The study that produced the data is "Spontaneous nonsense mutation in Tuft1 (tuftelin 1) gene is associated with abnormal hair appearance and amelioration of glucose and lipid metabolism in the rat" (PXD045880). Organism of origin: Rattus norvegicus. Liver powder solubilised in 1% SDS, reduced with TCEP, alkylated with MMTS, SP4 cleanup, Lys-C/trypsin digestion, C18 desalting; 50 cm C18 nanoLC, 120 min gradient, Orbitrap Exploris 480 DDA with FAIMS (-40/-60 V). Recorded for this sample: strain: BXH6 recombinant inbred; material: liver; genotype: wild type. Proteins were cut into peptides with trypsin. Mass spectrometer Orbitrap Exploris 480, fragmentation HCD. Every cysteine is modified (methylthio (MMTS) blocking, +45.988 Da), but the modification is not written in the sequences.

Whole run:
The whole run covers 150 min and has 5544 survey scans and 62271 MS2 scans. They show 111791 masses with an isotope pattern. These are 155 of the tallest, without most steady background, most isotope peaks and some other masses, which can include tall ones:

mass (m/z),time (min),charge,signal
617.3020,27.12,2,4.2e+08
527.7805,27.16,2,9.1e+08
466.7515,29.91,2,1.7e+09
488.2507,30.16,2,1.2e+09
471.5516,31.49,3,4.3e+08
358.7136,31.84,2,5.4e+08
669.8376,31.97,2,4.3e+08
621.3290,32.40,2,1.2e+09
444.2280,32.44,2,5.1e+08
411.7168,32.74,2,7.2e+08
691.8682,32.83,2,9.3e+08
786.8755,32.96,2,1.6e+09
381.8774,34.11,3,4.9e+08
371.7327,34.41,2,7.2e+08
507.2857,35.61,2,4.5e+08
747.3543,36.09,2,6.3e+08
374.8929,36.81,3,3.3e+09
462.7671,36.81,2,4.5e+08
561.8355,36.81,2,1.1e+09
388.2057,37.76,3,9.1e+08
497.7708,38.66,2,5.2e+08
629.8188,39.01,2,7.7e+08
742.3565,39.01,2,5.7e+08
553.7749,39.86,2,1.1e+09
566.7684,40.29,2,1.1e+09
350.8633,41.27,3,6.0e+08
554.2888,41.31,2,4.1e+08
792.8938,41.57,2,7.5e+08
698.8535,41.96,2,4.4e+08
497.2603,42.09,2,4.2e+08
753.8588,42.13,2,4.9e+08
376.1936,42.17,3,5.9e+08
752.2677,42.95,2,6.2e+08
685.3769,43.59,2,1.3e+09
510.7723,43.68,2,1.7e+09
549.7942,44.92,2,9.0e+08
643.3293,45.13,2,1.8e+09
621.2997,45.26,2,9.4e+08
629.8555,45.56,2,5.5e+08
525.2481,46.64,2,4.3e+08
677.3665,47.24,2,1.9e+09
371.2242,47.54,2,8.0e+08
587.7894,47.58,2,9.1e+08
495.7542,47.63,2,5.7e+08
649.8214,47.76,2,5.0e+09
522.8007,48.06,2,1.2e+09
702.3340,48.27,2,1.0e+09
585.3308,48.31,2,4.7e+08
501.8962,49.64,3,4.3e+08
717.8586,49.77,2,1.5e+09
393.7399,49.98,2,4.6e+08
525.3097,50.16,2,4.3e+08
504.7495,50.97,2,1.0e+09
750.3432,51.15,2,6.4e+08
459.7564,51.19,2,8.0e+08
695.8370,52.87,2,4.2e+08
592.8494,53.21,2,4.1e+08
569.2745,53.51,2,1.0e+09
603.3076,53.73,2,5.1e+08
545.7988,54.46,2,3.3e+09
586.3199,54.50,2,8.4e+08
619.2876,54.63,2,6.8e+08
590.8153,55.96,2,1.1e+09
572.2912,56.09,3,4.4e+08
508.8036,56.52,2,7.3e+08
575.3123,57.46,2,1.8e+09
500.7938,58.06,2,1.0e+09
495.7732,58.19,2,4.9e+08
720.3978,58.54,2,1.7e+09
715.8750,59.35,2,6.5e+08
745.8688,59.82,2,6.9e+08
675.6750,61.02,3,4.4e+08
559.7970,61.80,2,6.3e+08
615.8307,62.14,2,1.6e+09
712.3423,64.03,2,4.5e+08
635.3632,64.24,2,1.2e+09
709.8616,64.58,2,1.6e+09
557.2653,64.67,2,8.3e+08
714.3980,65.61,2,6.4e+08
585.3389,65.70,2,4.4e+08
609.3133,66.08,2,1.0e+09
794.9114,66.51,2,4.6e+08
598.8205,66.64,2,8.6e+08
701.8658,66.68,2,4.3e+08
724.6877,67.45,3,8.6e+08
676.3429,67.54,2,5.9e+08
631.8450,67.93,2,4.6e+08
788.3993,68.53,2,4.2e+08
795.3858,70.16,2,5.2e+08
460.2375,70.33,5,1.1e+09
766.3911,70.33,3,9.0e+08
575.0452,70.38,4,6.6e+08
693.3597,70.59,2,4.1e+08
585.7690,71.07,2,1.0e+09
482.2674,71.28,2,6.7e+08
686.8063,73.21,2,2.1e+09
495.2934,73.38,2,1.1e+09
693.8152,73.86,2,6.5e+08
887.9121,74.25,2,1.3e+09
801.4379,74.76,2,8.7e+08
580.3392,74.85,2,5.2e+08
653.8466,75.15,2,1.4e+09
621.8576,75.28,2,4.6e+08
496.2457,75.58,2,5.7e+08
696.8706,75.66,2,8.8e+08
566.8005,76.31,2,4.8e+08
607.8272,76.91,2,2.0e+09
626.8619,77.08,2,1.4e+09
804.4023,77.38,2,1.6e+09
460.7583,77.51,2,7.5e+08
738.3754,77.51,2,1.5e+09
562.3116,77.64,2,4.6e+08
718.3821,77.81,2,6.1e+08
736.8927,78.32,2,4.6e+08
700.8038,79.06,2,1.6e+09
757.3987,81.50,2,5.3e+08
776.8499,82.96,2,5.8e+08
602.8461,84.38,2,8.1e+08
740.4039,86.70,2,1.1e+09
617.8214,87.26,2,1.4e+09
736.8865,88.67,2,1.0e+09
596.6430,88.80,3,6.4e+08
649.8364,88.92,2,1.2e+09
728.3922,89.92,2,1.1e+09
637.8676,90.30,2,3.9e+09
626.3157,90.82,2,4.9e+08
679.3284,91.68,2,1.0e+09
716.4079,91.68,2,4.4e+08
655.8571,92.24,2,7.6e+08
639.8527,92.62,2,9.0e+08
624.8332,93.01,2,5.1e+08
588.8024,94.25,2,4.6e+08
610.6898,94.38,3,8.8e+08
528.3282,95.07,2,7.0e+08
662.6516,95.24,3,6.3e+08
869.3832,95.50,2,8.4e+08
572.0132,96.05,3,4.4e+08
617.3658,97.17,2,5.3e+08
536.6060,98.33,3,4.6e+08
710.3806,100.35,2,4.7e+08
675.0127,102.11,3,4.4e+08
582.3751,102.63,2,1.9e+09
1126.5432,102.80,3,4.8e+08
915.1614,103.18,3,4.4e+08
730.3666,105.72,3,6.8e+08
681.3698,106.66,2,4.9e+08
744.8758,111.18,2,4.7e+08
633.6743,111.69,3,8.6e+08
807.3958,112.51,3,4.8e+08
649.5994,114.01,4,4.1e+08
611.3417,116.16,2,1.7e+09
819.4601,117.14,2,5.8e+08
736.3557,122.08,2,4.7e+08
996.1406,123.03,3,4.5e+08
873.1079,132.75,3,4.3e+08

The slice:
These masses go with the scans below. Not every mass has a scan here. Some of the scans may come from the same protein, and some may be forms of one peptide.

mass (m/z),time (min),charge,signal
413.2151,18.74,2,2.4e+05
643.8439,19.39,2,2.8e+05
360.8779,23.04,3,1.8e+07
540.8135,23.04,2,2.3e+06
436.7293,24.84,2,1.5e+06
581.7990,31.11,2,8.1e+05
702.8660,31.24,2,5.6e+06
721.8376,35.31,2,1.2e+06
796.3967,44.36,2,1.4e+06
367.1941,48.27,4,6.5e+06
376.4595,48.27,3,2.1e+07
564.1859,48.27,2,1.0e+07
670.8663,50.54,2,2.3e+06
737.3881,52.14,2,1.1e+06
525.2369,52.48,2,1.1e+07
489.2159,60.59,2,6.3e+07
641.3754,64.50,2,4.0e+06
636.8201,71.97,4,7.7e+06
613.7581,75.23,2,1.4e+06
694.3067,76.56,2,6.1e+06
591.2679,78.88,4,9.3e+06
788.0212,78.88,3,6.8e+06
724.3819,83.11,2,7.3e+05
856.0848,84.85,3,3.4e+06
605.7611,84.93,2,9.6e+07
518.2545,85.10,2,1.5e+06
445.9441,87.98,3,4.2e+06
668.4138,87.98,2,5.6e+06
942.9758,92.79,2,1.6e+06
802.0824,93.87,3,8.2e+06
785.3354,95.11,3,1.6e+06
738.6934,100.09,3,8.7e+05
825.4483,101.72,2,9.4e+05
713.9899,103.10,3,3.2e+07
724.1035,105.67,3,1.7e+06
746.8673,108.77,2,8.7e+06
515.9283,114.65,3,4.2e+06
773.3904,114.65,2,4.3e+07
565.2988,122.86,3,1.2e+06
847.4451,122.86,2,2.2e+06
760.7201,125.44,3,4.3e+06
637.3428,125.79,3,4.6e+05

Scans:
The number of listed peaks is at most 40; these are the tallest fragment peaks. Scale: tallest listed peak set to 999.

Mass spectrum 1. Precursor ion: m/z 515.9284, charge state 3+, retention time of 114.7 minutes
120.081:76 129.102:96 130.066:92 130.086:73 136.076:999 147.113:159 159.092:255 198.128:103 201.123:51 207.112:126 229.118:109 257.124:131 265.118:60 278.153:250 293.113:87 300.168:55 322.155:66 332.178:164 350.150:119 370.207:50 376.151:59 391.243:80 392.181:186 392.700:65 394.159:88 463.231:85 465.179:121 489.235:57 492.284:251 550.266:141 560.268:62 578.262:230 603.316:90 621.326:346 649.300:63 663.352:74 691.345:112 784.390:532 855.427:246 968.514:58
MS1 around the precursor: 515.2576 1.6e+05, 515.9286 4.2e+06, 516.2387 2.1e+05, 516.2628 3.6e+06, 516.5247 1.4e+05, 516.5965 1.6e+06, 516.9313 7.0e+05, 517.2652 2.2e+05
Peptide: LDYWLAYETIMK (prob. 99%)
Identified fragments:
ion	m/z
y1-H2O	129.102
y1-NH3	130.086
Imm-Y	136.076
y1	147.113
Imm-W	159.092
a2	201.123
b2	229.118
internal YE-CO	265.118
y2	278.153
internal YE	293.113
internal WL	300.168
internal YW-CO	322.155
internal YW	350.150
internal YET-H2O	376.151
b3	392.181
y6++	392.700
internal YET	394.159
internal YWL	463.231
internal DYW	465.179
y4	492.284
a4	550.266
b4	578.262
y5-H2O	603.316
y5	621.326
a5	663.352
b5	691.345
y6	784.390
y7	855.427
y8	968.514

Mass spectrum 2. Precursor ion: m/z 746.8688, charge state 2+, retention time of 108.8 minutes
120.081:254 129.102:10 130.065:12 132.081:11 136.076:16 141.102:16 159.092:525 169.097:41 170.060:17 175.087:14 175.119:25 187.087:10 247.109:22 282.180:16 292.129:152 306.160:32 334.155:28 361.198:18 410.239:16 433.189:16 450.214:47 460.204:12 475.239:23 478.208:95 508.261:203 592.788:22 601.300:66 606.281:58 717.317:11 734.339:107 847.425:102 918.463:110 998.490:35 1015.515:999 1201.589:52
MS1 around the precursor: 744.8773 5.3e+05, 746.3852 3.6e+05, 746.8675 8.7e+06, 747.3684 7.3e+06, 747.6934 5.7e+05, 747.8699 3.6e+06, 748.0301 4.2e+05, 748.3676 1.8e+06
Peptide: SGFWPALQMNWR (prob. 90%)
Identified fragments:
ion	m/z
Imm-F	120.081
internal PA-CO	141.102
Imm-W	159.092
internal PA	169.097
y1	175.119
internal PAL	282.180
b3	292.129
internal FW-CO	306.160
internal FW	334.155
y2	361.198
internal PALQ	410.239
a4	450.214
y3	475.239
b4	478.208
y8++	508.261
y9-NH3++	592.788
y9++	601.300
y4	606.281
y5-NH3	717.317
y5	734.339
y6	847.425
y7	918.463
y8-NH3	998.490
y8	1015.515
y9	1201.589

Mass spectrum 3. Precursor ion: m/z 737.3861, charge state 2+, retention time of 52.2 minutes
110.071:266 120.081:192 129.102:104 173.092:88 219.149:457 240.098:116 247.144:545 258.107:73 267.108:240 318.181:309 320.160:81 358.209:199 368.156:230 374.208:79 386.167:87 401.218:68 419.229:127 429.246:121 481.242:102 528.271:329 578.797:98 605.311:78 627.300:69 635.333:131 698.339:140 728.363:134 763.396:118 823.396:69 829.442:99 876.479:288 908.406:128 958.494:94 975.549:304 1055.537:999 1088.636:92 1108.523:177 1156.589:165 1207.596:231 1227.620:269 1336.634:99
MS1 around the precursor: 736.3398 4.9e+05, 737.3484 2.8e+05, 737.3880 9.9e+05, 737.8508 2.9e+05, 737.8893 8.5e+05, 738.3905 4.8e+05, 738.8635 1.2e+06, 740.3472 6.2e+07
Peptide: VFATPEATEVAPNK (prob. 99%)
Identified fragments:
ion	m/z
Imm-F	120.081
y1-H2O	129.102
internal AT	173.092
a2	219.149
b2	247.144
b3	318.181
internal FAT	320.160
y3	358.209
b4-H2O	401.218
b4	419.229
y4	429.246
y10++	528.271
y11++	578.797
y12-H2O++	605.311
internal PEATEV	627.300
y8	829.442
y10	1055.537
y11	1156.589
y12	1227.620

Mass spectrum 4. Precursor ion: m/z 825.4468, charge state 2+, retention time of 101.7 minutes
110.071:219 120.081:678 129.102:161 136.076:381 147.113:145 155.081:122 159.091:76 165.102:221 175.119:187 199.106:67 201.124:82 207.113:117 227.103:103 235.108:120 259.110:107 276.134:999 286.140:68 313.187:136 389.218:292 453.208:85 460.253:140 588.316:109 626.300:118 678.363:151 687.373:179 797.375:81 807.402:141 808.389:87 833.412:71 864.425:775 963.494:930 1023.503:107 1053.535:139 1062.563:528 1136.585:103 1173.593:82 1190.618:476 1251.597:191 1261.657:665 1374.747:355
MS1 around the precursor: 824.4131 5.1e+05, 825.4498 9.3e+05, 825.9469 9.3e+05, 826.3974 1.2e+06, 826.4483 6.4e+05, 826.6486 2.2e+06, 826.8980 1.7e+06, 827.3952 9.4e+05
Peptide: FQIAQVVGESTAMLR (prob. 90%)
Identified fragments:
ion	m/z
Imm-F	120.081
y1	175.119
b2-NH3	259.110
b2	276.134
internal VGE	286.140
internal QIA	313.187
b3	389.218
b4	460.253
b5	588.316
y6	678.363
y7	807.402
y8	864.425
y9	963.494
y10	1062.563
y11-NH3	1173.593
y11	1190.618
y12	1261.657
y13	1374.747

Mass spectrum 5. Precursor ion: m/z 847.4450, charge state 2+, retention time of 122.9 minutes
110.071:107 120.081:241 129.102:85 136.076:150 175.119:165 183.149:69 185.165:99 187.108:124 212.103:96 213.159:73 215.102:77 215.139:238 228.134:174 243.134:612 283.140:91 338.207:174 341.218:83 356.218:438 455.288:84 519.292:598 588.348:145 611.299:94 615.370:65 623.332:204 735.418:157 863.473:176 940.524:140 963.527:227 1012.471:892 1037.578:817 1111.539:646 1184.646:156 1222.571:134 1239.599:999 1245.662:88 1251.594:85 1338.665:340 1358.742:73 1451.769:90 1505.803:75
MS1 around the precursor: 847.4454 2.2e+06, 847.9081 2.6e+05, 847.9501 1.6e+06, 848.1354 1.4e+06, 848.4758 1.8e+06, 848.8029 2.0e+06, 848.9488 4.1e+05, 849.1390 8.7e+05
Peptide: ELLVQVCQFSNVLR (prob. 99%)
Identified fragments:
ion	m/z
Imm-F	120.081
y1	175.119
internal LV-CO	185.165
internal LV	213.159
a2	215.139
internal VQ	228.134
b2	243.134
b3-H2O	338.207
internal LVQ	341.218
b3	356.218
b4	455.288
y5	588.348
y10-H2O++	611.299
y6	735.418
y7	863.473
y8	1012.471
y9	1111.539
y10-NH3	1222.571
y10	1239.599
y11	1338.665

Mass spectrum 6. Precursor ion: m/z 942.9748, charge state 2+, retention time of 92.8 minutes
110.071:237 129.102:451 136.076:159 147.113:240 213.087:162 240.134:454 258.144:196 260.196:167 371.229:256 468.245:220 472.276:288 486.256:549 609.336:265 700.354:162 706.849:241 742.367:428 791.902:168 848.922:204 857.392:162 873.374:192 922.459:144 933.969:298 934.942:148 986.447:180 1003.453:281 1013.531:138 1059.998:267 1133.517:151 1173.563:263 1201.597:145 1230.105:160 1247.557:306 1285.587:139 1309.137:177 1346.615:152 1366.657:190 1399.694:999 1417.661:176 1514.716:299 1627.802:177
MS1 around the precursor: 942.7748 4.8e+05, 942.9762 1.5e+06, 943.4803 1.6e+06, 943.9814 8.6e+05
Peptide: EKLDPTGMFLNSYLEK (prob. 90%)
Identified fragments:
ion	m/z
y1-H2O	129.102
Imm-Y	136.076
y1	147.113
internal DP	213.087
b2-H2O	240.134
b2	258.144
b3	371.229
b4-H2O	468.245
b4	486.256
y12++	700.354
precursor-H2O++	933.969
y8	1013.531
y10	1201.597
y12	1399.694
y13	1514.716
y14	1627.802

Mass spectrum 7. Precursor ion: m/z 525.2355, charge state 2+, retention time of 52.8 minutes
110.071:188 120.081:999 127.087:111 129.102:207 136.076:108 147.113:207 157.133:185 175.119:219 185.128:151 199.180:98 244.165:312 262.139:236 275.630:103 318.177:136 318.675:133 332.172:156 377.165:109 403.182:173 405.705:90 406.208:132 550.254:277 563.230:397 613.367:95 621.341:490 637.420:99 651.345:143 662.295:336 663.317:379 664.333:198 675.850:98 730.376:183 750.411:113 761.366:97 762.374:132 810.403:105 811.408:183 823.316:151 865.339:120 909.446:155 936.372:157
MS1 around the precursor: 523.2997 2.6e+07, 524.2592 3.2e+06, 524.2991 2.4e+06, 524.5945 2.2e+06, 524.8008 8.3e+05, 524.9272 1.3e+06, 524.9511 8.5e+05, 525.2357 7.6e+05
Peptide: IAELCDDPK (prob. 90%)
Identified fragments:
ion	m/z
y1-H2O	129.102
y1	147.113
a2	157.133
b2	185.128
y2	244.165
y7	865.339
y8	936.372
Probable co-eluting peptide: AHGHFLFVVGEDDK, 3+, precursor 524.26. Ions: y2 262.139, y3 377.165, b4 403.182, b5 550.254, y5 563.230, y6 662.295, y7 761.366, b7 810.403

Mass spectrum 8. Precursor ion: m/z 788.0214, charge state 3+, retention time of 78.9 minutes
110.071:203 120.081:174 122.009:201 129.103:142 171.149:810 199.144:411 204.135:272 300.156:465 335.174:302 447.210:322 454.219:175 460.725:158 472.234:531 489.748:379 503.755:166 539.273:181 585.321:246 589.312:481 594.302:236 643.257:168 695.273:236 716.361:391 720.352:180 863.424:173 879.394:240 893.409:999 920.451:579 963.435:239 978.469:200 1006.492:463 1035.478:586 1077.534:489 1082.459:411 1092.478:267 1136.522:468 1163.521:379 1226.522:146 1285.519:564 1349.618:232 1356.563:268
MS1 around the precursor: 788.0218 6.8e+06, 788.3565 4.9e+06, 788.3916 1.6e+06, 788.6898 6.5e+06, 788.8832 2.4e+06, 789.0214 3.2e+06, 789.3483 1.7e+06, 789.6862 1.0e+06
Peptide: VVGGGHSPSDIACTDGFMIHMGK (prob. 99%)
Identified fragments:
ion	m/z
Imm-H	110.071
Imm-F	120.081
y1-H2O	129.103
a2	171.149
b2	199.144
y2	204.135
internal DIA	300.156
y3	335.174
b10++	447.210
y8++	460.725
y4	472.234
b11++	503.755
b12++	539.273
y5	585.321
b7	594.302
y11++	643.257
y6	716.361
y7	863.424
b10	893.409
y8	920.451
b11	1006.492
y9	1035.478
b12	1077.534
y21++	1082.459
y10	1136.522
b13	1226.522
y11	1285.519
y12	1356.563

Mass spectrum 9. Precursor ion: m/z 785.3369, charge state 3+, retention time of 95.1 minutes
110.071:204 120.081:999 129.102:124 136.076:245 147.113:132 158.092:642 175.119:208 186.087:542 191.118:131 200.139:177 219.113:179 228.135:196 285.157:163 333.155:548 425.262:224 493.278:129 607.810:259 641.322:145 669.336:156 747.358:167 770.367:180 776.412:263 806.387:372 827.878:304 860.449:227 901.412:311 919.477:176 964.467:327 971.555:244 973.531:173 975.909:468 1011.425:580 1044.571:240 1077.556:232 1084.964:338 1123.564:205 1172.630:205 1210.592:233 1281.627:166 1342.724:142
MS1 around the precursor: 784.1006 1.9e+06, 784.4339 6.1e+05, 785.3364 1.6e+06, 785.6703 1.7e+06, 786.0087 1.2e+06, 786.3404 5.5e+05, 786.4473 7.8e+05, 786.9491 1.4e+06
Peptide: NAFACFDEEASGFIHEDHLR (prob. 99%)
Identified fragments:
ion	m/z
Imm-H	110.071
Imm-F	120.081
a2	158.092
y1	175.119
b2	186.087
internal AF-CO	191.118
internal AF	219.113
b3	333.155
y3	425.262
y11++	641.322
y5	669.336
y13++	770.367
y6	806.387
y14++	827.878
y15++	901.412
y7	919.477
y16++	975.909
y17++	1011.425
y18++	1084.964
y9	1123.564
y10	1210.592
y11	1281.627

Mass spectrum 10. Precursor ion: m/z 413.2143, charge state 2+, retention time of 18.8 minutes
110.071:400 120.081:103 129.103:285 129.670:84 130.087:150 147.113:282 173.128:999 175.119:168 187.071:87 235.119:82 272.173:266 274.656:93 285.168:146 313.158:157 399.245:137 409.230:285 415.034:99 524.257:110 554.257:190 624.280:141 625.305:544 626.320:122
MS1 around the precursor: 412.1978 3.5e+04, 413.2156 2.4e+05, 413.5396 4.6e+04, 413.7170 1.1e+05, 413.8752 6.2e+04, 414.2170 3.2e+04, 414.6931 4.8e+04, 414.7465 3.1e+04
Peptide: SLSEHPR (prob. 75%)
Identified fragments:
ion	m/z
Imm-H	110.071
a2	173.128
y1	175.119
internal HP	235.119
y2	272.173
y5++	313.158
y3	409.230
b5	554.257
y5	625.305

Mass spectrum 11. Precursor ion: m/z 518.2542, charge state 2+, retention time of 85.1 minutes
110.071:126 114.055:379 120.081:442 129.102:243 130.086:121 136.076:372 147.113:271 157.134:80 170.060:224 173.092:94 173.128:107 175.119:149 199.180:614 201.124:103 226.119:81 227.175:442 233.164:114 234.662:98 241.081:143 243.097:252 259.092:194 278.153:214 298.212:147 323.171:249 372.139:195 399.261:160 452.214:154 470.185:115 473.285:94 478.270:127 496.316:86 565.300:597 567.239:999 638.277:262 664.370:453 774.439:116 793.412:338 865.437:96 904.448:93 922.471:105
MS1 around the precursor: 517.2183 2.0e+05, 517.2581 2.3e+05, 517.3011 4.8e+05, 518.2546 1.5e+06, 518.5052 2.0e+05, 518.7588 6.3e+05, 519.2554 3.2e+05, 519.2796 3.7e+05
Peptide: (+42.01)-AEEVSSLMK (prob. 99%)
Identified fragments:
ion	m/z
b1	114.055
y1-H2O	129.102
y1-NH3	130.086
y1	147.113
b2	243.097
y2	278.153
b3	372.139
y4	478.270
y5	565.300
y6	664.370
y7	793.412
y8-H2O	904.448

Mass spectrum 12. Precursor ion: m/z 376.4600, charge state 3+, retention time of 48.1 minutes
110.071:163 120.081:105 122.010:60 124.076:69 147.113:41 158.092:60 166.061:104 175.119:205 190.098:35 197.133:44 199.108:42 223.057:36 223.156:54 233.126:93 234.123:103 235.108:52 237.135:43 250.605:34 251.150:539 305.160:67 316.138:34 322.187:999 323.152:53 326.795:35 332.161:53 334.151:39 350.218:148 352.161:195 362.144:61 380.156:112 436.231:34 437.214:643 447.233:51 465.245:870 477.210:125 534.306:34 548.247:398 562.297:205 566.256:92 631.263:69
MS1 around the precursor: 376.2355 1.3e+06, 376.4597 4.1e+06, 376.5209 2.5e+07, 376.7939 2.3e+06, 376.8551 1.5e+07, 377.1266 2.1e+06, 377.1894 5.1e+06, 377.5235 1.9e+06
Peptide: CPTCPTCHK (prob. 85%)
Identified fragments:
ion	m/z
Imm-H	110.071
a1	122.010
y1	147.113
y5++	316.138
y8+++	326.795
y5	631.263
Probable co-eluting peptide: LHVDPENFR, 3+, precursor 376.19. Ions: y1 175.119, b2 251.150, y2 322.187, b3 350.218, y3 436.231, b4 465.245, b5 562.297

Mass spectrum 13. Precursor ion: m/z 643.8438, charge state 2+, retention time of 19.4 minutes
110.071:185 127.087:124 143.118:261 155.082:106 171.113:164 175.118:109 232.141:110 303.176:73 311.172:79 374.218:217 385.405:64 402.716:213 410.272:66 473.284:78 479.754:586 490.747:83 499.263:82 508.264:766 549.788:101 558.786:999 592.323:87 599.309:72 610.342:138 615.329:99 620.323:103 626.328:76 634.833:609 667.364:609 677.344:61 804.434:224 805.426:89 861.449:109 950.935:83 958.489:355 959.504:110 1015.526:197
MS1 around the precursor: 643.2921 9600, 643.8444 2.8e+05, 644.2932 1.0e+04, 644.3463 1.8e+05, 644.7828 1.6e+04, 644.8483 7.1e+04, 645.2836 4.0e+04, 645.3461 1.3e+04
Peptide: GLTGPGHGHVAAGR (prob. 99%)
Identified fragments:
ion	m/z
Imm-H	110.071
internal GP-CO	127.087
a2	143.118
internal GP	155.082
b2	171.113
y1	175.118
y2	232.141
y3	303.176
b4-H2O	311.172
y4	374.218
y8++	402.716
y5	473.284
y10++	479.754
y11++	508.264
y12-H2O++	549.788
y12++	558.786
a7	592.323
y6	610.342
y13++	615.329
b7	620.323
precursor-H2O++	634.833
y7	667.364
b8	677.344
y8	804.434
y9	861.449
y10	958.489
y11	1015.526

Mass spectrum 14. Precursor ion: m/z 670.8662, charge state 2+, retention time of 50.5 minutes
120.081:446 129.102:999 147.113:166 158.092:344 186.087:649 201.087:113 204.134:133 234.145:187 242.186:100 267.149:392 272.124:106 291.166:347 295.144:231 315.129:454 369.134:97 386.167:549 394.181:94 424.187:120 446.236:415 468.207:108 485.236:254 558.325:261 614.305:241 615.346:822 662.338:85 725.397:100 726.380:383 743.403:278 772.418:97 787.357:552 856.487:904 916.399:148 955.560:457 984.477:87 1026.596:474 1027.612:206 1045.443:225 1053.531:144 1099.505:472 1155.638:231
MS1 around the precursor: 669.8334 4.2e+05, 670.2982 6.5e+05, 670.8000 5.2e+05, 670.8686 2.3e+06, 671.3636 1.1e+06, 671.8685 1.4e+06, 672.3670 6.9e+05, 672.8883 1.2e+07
Peptide: NAEAVLQGPGISGK (prob. 99%)
Identified fragments:
ion	m/z
y1-H2O	129.102
y1	147.113
a2	158.092
b2	186.087
internal AE	201.087
y2	204.134
internal AEA	272.124
y3	291.166
b3	315.129
b4	386.167
b5-NH3	468.207
b5	485.236
y6	558.325
y7	615.346
y8-H2O	725.397
b7	726.380
y8	743.403
y9	856.487
y10	955.560
y11	1026.596
y12	1155.638

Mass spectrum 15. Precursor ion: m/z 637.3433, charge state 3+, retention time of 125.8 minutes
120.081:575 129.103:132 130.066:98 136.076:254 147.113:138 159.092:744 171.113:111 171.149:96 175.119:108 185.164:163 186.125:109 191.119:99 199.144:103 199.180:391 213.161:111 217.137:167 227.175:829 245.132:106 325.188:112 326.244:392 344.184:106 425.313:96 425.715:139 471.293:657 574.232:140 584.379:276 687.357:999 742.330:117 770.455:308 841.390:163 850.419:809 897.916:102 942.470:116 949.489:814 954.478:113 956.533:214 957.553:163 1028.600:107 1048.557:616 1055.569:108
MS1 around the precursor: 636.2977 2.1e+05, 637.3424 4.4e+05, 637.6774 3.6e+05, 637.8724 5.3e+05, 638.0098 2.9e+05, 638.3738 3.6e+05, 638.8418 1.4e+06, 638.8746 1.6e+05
Peptide: QANEMPAVLWWLPVQK (prob. 99%)
Identified fragments:
ion	m/z
y1-H2O	129.103
y1	147.113
Imm-W	159.092
internal PVQ	325.188
y4	471.293
b5	574.232
y5	584.379
b7	742.330
y6	770.455
b8	841.390
b9	954.478
y7	956.533
Probable co-eluting peptide: LLVVYPWTQR, 2+, precursor 637.87. Ions: y1 175.119, b2 227.175, b3 326.244, b4 425.313, y5 687.357, y6 850.419, y7 949.489, y8 1048.557

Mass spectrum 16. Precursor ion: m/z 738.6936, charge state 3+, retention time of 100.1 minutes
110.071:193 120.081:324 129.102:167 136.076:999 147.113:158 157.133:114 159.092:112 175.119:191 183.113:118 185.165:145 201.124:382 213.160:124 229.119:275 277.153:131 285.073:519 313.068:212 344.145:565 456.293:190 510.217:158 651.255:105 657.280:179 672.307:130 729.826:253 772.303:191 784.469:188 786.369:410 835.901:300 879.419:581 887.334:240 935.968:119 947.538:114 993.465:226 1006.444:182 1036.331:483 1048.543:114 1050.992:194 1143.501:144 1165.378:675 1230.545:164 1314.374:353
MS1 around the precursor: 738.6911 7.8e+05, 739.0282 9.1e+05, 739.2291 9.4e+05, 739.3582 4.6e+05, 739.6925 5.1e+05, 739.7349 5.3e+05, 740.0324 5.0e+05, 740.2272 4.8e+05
Peptide: LDDLSVLDLSHNQLTECPR (prob. 99%)
Identified fragments:
ion	m/z
Imm-H	110.071
y1	175.119
internal VL-CO	185.165
a2	201.124
internal VL	213.160
b2	229.119
b3	344.145
y5	651.255
y11++	672.307
y12++	729.826
y13++	786.369
y14++	835.901
y15++	879.419
y16++	935.968
y17++	993.465
y8	1006.444
y18++	1050.992
y9	1143.501
y10	1230.545
Probable co-eluting peptide: YCECDDFSCVR, 2+, precursor 739.23. Ions: b2 313.068, y4 510.217, y5 657.280, y7 887.334, y8 1036.331, y9 1165.378, y10 1314.374

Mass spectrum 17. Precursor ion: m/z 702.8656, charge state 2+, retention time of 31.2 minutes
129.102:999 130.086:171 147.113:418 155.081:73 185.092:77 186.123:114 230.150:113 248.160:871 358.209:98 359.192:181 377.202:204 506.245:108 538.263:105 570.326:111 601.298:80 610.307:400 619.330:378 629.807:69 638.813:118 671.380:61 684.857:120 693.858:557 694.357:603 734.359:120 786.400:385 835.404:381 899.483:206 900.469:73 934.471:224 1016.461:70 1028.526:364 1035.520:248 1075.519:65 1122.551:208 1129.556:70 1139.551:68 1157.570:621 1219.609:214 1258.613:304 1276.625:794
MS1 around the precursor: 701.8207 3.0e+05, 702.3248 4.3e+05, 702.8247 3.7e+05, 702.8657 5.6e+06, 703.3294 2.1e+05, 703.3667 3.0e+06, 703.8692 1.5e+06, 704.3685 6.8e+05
Peptide: KGPSTVTDLEETK (prob. 99%)
Identified fragments:
ion	m/z
y1-H2O	129.102
y1-NH3	130.086
y1	147.113
internal GP	155.081
internal PS	185.092
b2	186.123
y2-H2O	230.150
y2	248.160
y3-H2O	359.192
y3	377.202
y4	506.245
b6	570.326
y11-H2O++	601.298
y11++	610.307
y5	619.330
b12++	629.807
y12++	638.813
precursor-H2O++	693.858
precursor-NH3++	694.357
y6	734.359
b8	786.400
y7	835.404
b9	899.483
y8	934.471
b10	1028.526
y9	1035.520
y10	1122.551
b11-H2O	1139.551
b11	1157.570
y11	1219.609
b12	1258.613
y12	1276.625

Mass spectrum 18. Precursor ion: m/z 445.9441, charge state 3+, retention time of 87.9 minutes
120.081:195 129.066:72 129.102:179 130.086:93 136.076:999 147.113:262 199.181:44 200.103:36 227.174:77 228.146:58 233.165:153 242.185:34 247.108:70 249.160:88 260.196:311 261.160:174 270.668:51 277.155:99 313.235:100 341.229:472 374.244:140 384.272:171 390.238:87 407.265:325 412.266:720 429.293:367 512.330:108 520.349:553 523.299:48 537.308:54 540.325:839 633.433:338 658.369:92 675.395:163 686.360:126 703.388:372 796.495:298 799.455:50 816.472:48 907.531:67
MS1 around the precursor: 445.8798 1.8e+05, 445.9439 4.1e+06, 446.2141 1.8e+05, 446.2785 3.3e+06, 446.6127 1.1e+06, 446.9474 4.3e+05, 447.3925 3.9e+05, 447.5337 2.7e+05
Peptide: RALAQYLLFLK (prob. 99%)
Identified fragments:
ion	m/z
Imm-F	120.081
y1-H2O	129.102
y1-NH3	130.086
Imm-Y	136.076
y1	147.113
internal LL-CO	199.181
internal AQ	200.103
internal LL	227.174
b2	228.146
internal LF-CO	233.165
y2-H2O	242.185
internal YL-CO	249.160
y2	260.196
internal LF	261.160
b5++	270.668
internal YL	277.155
a3	313.235
b3	341.229
internal LLF	374.244
a4	384.272
y3-NH3	390.238
y3	407.265
b4	412.266
a5	512.330
y4	520.349
b5-NH3	523.299
internal YLLF	537.308
b5	540.325
y5	633.433
a6	675.395
b6-NH3	686.360
b6	703.388
y6	796.495
b7	816.472
y7-NH3	907.531

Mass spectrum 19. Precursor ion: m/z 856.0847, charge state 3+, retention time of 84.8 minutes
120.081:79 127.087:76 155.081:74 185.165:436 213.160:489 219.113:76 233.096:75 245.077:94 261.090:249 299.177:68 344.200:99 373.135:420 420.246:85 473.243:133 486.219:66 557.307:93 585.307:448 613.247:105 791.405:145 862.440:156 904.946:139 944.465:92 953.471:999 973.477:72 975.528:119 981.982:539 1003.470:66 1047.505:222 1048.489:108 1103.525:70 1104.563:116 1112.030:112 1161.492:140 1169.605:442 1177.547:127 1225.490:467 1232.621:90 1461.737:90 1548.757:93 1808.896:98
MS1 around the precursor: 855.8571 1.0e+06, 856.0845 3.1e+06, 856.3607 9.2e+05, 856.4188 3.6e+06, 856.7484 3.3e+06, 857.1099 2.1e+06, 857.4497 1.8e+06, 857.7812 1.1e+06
Peptide: VLMEMGPPYSTQQELASFHSVSK (prob. 99%)
Identified fragments:
ion	m/z
Imm-F	120.081
internal GP-CO	127.087
internal GP	155.081
a2	185.165
b2	213.160
internal ME-CO	233.096
internal ME	261.090
b3	344.200
y4	420.246
b4	473.243
y5	557.307
y7	791.405
y8	862.440
y16++	904.946
y17-H2O++	944.465
y17++	953.471
y18-NH3++	973.477
y9	975.528
y18++	981.982
y19++	1047.505
y20-NH3++	1103.525
y10	1104.563
y20++	1112.030
y21++	1177.547
y11	1232.621
y13	1461.737
y14	1548.757
y16	1808.896

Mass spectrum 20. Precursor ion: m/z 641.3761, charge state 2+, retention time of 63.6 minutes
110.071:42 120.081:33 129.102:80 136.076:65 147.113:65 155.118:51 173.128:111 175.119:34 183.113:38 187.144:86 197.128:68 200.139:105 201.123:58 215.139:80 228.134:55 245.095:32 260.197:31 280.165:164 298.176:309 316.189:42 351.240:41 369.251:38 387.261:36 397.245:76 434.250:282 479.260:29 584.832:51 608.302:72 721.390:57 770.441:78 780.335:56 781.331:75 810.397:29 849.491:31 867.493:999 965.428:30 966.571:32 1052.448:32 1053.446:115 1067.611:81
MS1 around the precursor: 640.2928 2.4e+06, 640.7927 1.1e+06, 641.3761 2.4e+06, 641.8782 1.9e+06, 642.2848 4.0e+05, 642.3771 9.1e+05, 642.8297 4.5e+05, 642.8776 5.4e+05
Peptide: LTTVPPNVAELK (prob. 99%)
Identified fragments:
ion	m/z
y1-H2O	129.102
y1	147.113
internal TV-CO	173.128
internal TV-H2O	183.113
a2	187.144
b2-H2O	197.128
internal TV	201.123
b2	215.139
y2	260.197
b3-H2O	298.176
b3	316.189
b4-H2O	397.245
y8++	434.250
internal PPNVA	479.260
y11++	584.832
internal PPNVAE	608.302
y7	770.441
y8-H2O	849.491
y8	867.493
y9	966.571
y10	1067.611

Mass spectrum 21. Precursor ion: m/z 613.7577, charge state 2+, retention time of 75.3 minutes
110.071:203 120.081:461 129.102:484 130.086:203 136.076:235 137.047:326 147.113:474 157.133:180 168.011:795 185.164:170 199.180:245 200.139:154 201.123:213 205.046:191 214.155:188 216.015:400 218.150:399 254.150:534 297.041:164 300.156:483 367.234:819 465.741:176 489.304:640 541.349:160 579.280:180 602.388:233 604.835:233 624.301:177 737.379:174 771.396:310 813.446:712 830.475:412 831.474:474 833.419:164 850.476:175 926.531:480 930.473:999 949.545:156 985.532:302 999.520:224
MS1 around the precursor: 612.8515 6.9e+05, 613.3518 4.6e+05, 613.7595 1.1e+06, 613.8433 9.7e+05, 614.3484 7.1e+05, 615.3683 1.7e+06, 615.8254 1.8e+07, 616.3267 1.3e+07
Peptide: CM(+15.99)PTFQFYK (prob. 90%)
Identified fragments:
ion	m/z
Imm-F	120.081
y1-H2O	129.102
y1-NH3	130.086
Imm-Y	136.076
y1	147.113
b2	297.041
y7++	465.741
y6	833.419
y7	930.473

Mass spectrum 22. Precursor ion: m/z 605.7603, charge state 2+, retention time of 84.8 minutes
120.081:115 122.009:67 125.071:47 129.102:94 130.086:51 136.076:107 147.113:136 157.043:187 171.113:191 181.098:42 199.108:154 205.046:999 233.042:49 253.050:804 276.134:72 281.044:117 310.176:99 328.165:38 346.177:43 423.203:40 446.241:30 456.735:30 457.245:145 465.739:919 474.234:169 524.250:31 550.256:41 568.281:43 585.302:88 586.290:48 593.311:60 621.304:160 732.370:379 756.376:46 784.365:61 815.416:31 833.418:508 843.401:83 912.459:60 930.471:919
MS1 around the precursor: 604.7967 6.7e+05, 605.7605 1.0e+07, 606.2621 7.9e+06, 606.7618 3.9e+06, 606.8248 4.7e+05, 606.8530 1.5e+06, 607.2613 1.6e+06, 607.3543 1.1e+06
Relative to scan 21, the neutral mass is about 15.99 Da lighter. Shared peaks include scan 21's y1, y6, y7 and y7++. Shifted by that mass: scan 21's b2 to 281.044.
Peptide: CMPTFQFYK (prob. 99%)
Identified fragments:
ion	m/z
Imm-F	120.081
a1	122.009
y1-H2O	129.102
y1-NH3	130.086
Imm-Y	136.076
y1	147.113
internal PT-CO	171.113
internal PT-H2O	181.098
internal PT	199.108
a2	253.050
internal FQ	276.134
b2	281.044
y2	310.176
internal PTF-H2O	328.165
internal PTF	346.177
internal FQF	423.203
y7-H2O++	456.735
y3	457.245
y7++	465.739
internal PTFQ	474.234
internal TFQF	524.250
y4-NH3	568.281
y4	585.302
internal PTFQF	621.304
y5	732.370
internal PTFQFY	784.365
y6	833.418
y7-H2O	912.459
y7	930.471

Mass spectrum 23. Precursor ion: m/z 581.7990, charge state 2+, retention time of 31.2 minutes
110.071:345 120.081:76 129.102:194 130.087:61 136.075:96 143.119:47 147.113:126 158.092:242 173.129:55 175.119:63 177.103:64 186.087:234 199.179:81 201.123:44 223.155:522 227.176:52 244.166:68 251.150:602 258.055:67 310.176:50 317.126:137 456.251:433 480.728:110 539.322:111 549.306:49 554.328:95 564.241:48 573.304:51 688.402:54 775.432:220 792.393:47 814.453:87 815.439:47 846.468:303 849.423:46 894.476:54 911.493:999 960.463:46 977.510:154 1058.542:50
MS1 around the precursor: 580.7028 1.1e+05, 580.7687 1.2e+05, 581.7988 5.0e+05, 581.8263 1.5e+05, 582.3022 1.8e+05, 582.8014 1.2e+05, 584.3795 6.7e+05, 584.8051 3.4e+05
Peptide: NAMASTAQQLK (prob. 99%)
Identified fragments:
ion	m/z
y1-H2O	129.102
y1-NH3	130.087
y1	147.113
a2	158.092
b2	186.087
b3	317.126
y6	688.402
y7	775.432
y8	846.468
y9	977.510

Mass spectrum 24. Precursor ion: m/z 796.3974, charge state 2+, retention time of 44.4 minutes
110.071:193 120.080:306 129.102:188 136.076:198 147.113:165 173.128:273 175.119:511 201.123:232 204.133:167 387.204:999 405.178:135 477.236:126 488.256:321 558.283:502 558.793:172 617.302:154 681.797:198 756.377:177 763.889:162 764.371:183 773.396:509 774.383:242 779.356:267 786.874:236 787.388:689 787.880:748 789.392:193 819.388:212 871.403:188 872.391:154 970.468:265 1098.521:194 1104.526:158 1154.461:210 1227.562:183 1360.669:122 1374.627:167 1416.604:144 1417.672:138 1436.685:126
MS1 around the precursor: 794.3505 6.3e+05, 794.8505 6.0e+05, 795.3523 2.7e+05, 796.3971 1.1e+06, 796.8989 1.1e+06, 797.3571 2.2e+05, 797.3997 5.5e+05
Peptide: SLFEQVDREQQGR (prob. 99%)
Identified fragments:
ion	m/z
Imm-F	120.080
a2	173.128
y1	175.119
b2	201.123
y6++	387.204
internal FEQ	405.178
b4	477.236
y4	488.256
y9++	558.283
y5	617.302
y6-NH3	756.377
y6	773.396
precursor-H2O++	787.388
precursor-NH3++	787.880
b7	819.388
y7-NH3	871.403
y8-NH3	970.468
y9-NH3	1098.521
b9	1104.526
y10-NH3	1227.562
b11	1360.669
y11-NH3	1374.627
b12	1417.672

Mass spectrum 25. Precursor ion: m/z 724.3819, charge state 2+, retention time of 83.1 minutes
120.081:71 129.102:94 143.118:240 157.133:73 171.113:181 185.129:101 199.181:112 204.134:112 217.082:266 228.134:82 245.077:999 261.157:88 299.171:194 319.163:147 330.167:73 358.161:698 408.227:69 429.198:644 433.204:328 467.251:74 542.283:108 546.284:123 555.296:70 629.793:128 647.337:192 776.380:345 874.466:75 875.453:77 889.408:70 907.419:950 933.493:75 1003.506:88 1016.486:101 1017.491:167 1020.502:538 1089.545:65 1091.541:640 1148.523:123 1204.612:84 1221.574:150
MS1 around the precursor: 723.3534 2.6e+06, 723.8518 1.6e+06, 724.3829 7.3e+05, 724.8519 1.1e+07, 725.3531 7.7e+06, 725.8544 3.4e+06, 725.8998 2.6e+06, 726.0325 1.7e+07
Peptide: LLSMELQEELSR (prob. 90%)
Identified fragments:
ion	m/z
a2	199.181
y7	874.466
y8	1003.506
y10	1221.574

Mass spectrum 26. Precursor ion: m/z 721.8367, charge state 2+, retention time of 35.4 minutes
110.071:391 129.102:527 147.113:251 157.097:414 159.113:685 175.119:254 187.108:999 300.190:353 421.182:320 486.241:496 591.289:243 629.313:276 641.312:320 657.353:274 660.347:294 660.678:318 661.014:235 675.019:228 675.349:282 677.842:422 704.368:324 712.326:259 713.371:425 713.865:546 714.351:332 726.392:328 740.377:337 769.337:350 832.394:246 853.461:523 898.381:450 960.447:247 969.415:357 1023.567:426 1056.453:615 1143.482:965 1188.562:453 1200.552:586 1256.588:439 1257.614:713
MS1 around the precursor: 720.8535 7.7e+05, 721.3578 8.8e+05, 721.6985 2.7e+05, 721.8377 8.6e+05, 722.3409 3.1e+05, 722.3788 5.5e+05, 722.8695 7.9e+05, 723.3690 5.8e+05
Peptide: SVLSSAETTEM(+15.99)SGK (prob. 99%)
Identified fragments:
ion	m/z
y1-H2O	129.102
y1	147.113
a2	159.113
b2	187.108
b3	300.190
y7	769.337
y8	898.381
y9	969.415
y10	1056.453
y11	1143.482

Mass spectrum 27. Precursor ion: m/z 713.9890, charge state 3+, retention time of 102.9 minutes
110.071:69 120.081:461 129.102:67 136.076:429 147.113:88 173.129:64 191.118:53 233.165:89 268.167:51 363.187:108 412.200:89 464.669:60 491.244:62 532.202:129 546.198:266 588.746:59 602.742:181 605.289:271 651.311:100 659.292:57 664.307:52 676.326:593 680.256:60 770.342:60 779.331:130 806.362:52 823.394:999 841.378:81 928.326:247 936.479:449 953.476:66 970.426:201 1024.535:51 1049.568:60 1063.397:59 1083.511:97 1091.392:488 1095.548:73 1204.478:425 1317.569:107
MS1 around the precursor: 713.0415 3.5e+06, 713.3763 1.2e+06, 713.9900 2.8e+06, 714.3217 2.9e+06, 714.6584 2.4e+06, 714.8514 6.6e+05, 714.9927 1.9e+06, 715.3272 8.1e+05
Peptide: DPNDHTVCYLLFANQSEK (prob. 99%)
Identified fragments:
ion	m/z
Imm-H	110.071
Imm-F	120.081
y1-H2O	129.102
Imm-Y	136.076
y1	147.113
y3	363.187
y7++	412.200
b8++	464.669
y4	491.244
b9++	546.198
b10++	602.742
y5	605.289
b11++	659.292
internal PNDHTV	664.307
y6	676.326
b6	680.256
b7	779.331
y7-NH3	806.362
y7	823.394
b8	928.326
y8	936.479
y9	1049.568
a9	1063.397
b9	1091.392
b10	1204.478
b11	1317.569

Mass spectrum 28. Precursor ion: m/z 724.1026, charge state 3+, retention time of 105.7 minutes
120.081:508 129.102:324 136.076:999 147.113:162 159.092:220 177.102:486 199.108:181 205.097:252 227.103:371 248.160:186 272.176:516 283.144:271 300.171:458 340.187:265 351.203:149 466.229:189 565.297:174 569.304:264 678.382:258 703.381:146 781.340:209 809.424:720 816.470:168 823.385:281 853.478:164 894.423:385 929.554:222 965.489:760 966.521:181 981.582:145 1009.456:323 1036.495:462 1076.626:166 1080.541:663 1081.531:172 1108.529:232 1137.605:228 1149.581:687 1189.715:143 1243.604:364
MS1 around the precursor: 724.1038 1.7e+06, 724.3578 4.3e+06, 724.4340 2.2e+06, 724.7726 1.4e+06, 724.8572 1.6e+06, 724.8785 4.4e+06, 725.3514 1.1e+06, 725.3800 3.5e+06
Against scan 18, the neutral mass is about 834.48 Da heavier. Recurring here: that scan's b6, b7 and y1.
Peptide: RALAQYLLFLKFYPVVTK (prob. 99%)
Identified fragments:
ion	m/z
Imm-F	120.081
y1-H2O	129.102
Imm-Y	136.076
y1	147.113
y2	248.160
y5++	272.176
b6	703.381
b7	816.470
y7	853.478
b8	929.554
y8	981.582
b9	1076.626
b10	1189.715
Probable co-eluting peptide: WLLAAAGVEFDEK, 2+, precursor 724.88. Ions: b2 300.171, y7 823.385, y8 894.423, y10 1036.495, y11 1149.581

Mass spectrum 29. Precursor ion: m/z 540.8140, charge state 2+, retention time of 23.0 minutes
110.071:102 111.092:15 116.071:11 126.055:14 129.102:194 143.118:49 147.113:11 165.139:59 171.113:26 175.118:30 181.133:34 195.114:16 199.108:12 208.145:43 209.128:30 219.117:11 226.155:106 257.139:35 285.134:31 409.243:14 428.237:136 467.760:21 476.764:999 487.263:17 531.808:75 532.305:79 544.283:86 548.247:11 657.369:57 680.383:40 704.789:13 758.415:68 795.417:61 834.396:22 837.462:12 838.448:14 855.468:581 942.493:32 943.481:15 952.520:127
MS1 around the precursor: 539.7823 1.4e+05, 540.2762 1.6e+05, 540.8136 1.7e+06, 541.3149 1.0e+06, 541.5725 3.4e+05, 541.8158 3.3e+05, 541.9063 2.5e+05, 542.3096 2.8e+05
Peptide: KPPTLGPNTR (prob. 99%)
Identified fragments:
ion	m/z
internal LG-CO	143.118
internal LG	171.113
y1	175.118
internal PP	195.114
internal PT	199.108
b2-H2O	208.145
b2-NH3	209.128
b2	226.155
internal PPTL	409.243
y8++	428.237
y9-H2O++	467.760
y9++	476.764
y4	487.263
precursor-H2O++	531.808
precursor-H2O++ iso1	532.305
y5	544.283
y6	657.369
y7	758.415
y8-H2O	837.462
y8-NH3	838.448
y8	855.468
y9	952.520

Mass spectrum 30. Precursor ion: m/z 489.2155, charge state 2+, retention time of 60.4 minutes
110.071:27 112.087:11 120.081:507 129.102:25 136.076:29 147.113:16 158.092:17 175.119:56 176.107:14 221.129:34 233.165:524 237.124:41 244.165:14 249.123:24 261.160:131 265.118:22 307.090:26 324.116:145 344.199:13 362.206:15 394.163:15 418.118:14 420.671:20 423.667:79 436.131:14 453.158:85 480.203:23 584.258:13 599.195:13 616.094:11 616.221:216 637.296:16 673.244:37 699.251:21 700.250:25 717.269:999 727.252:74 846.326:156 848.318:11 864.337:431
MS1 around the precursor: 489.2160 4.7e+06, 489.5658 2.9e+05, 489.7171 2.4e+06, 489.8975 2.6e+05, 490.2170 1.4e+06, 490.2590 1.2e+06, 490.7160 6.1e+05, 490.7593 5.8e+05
Peptide: IFTYECR (prob. 99%)
Identified fragments:
ion	m/z
Imm-R-NH3	112.087
Imm-F	120.081
Imm-Y	136.076
y1-NH3	158.092
y1	175.119
internal FT-CO	221.129
a2	233.165
internal TY-CO	237.124
internal FT	249.123
b2	261.160
internal TY	265.118
y2-NH3	307.090
y2	324.116
b3-H2O	344.199
b3	362.206
internal TYE	394.163
y6-H2O++	423.667
y3-NH3	436.131
y3	453.158
y4-NH3	599.195
y4	616.221
y5	717.269
y6-H2O	846.326
y6	864.337

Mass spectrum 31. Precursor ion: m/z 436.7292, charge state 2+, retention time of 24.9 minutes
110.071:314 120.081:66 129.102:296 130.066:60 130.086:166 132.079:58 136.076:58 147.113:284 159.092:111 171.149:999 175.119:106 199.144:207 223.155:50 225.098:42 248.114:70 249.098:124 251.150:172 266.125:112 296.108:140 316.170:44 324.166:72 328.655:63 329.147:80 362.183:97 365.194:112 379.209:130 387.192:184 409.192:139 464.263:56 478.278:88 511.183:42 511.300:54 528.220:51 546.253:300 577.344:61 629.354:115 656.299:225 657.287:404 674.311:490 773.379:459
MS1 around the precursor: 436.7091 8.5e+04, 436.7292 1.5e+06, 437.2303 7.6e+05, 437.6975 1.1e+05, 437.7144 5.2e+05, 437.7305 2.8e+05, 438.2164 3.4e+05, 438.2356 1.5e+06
Peptide: VVQHLCK (prob. 99%)
Identified fragments:
ion	m/z
Imm-H	110.071
y1-H2O	129.102
y1-NH3	130.086
y1	147.113
a2	171.149
b2	199.144
internal HL-CO	223.155
internal HL	251.150
internal QH	266.125
y2	296.108
y5-NH3++	329.147
internal VQH	365.194
internal QHL	379.209
y6++	387.192
y3	409.192
b4	464.263
internal VQHL	478.278
y4	546.253
b5	577.344
y5-NH3	657.287
y5	674.311
y6	773.379

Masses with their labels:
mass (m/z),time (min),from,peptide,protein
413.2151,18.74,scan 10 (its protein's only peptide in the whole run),SLSEHPR (uncertain),"Usf3, if the peptide is right (rests on one peptide)"
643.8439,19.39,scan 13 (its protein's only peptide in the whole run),GLTGPGHGHVAAGR,Safb2 (rests on one peptide)
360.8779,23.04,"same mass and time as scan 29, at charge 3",KPPTLGPNTR,Ugt2b15
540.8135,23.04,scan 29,KPPTLGPNTR,Ugt2b15
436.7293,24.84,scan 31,VVQHLCK,Them6
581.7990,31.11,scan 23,NAMASTAQQLK,Ikbkb
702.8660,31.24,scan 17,KGPSTVTDLEETK,Ap2a2
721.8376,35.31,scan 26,SVLSSAETTEM(+15.99)SGK,Dhrs1
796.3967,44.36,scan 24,SLFEQVDREQQGR,Dhrs1
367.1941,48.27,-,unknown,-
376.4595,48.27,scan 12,CPTCPTCHK,Igh-1a
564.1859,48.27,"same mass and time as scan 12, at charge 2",CPTCPTCHK,Igh-1a
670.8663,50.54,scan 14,NAEAVLQGPGISGK,Flii
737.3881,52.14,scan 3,VFATPEATEVAPNK,Bcam
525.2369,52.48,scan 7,IAELCDDPK,Vcl
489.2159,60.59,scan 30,IFTYECR,Gulo
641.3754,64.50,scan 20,LTTVPPNVAELK,Rsu1
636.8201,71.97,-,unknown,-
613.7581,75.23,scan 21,CM(+15.99)PTFQFYK,Txn
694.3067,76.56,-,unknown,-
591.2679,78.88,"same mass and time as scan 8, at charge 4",VVGGGHSPSDIACTDGFMIHMGK,Gulo
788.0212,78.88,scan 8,VVGGGHSPSDIACTDGFMIHMGK,Gulo
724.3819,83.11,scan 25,LLSMELQEELSR,Cnpy4
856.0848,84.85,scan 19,VLMEMGPPYSTQQELASFHSVSK,Gpt
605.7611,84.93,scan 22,CMPTFQFYK,Txn
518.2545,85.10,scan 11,(+42.01)-AEEVSSLMK,Nt5c3b
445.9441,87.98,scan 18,RALAQYLLFLK,Pxmp2
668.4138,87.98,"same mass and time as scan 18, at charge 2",RALAQYLLFLK,Pxmp2
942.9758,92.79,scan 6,EKLDPTGMFLNSYLEK,Gulo
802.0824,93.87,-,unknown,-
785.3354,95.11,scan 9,NAFACFDEEASGFIHEDHLR,Myl9
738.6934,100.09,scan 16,LDDLSVLDLSHNQLTECPR,Flii
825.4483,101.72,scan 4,FQIAQVVGESTAMLR,Nt5c3b
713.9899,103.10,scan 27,DPNDHTVCYLLFANQSEK,Cyb5r3
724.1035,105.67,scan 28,RALAQYLLFLKFYPVVTK,Pxmp2
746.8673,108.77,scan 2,SGFWPALQMNWR,Pxmp2
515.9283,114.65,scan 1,LDYWLAYETIMK,Gulo
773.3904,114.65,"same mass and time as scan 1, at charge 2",LDYWLAYETIMK,Gulo
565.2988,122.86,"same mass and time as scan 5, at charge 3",ELLVQVCQFSNVLR,Acss2
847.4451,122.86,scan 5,ELLVQVCQFSNVLR,Acss2
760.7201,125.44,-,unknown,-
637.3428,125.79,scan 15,QANEMPAVLWWLPVQK,Sumf2

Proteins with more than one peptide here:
- Scans 1, 6, 8 and 30: 4 peptides of L-gulonolactone oxidase (Gulo, P10867). These scans cover residues 49-71, 295-301, 377-388 and 422-437 of its 440 residues.
- Scans 2, 18 and 28: 3 peptides of Peroxisomal membrane protein 2 (Pxmp2, Q07066). These scans cover residues 20-37 and 145-156 of its 194 residues.
- Scans 4 and 11: 2 peptides of 7-methylguanosine phosphate-specific 5'-nucleotidase (Nt5c3b, Q6AYP7). These scans cover residues 2-10 and 121-135 of its 300 residues.
- Scans 14 and 16: 2 peptides of Protein flightless-1 homolog (Flii, Q5RKI5). These scans cover residues 103-121 and 849-862 of its 1270 residues.
- Scans 24 and 26: 2 peptides of Dehydrogenase/reductase SDR family member 1 (Dhrs1, F7F1T8). These scans cover residues 73-85 and 221-234 of its 313 residues.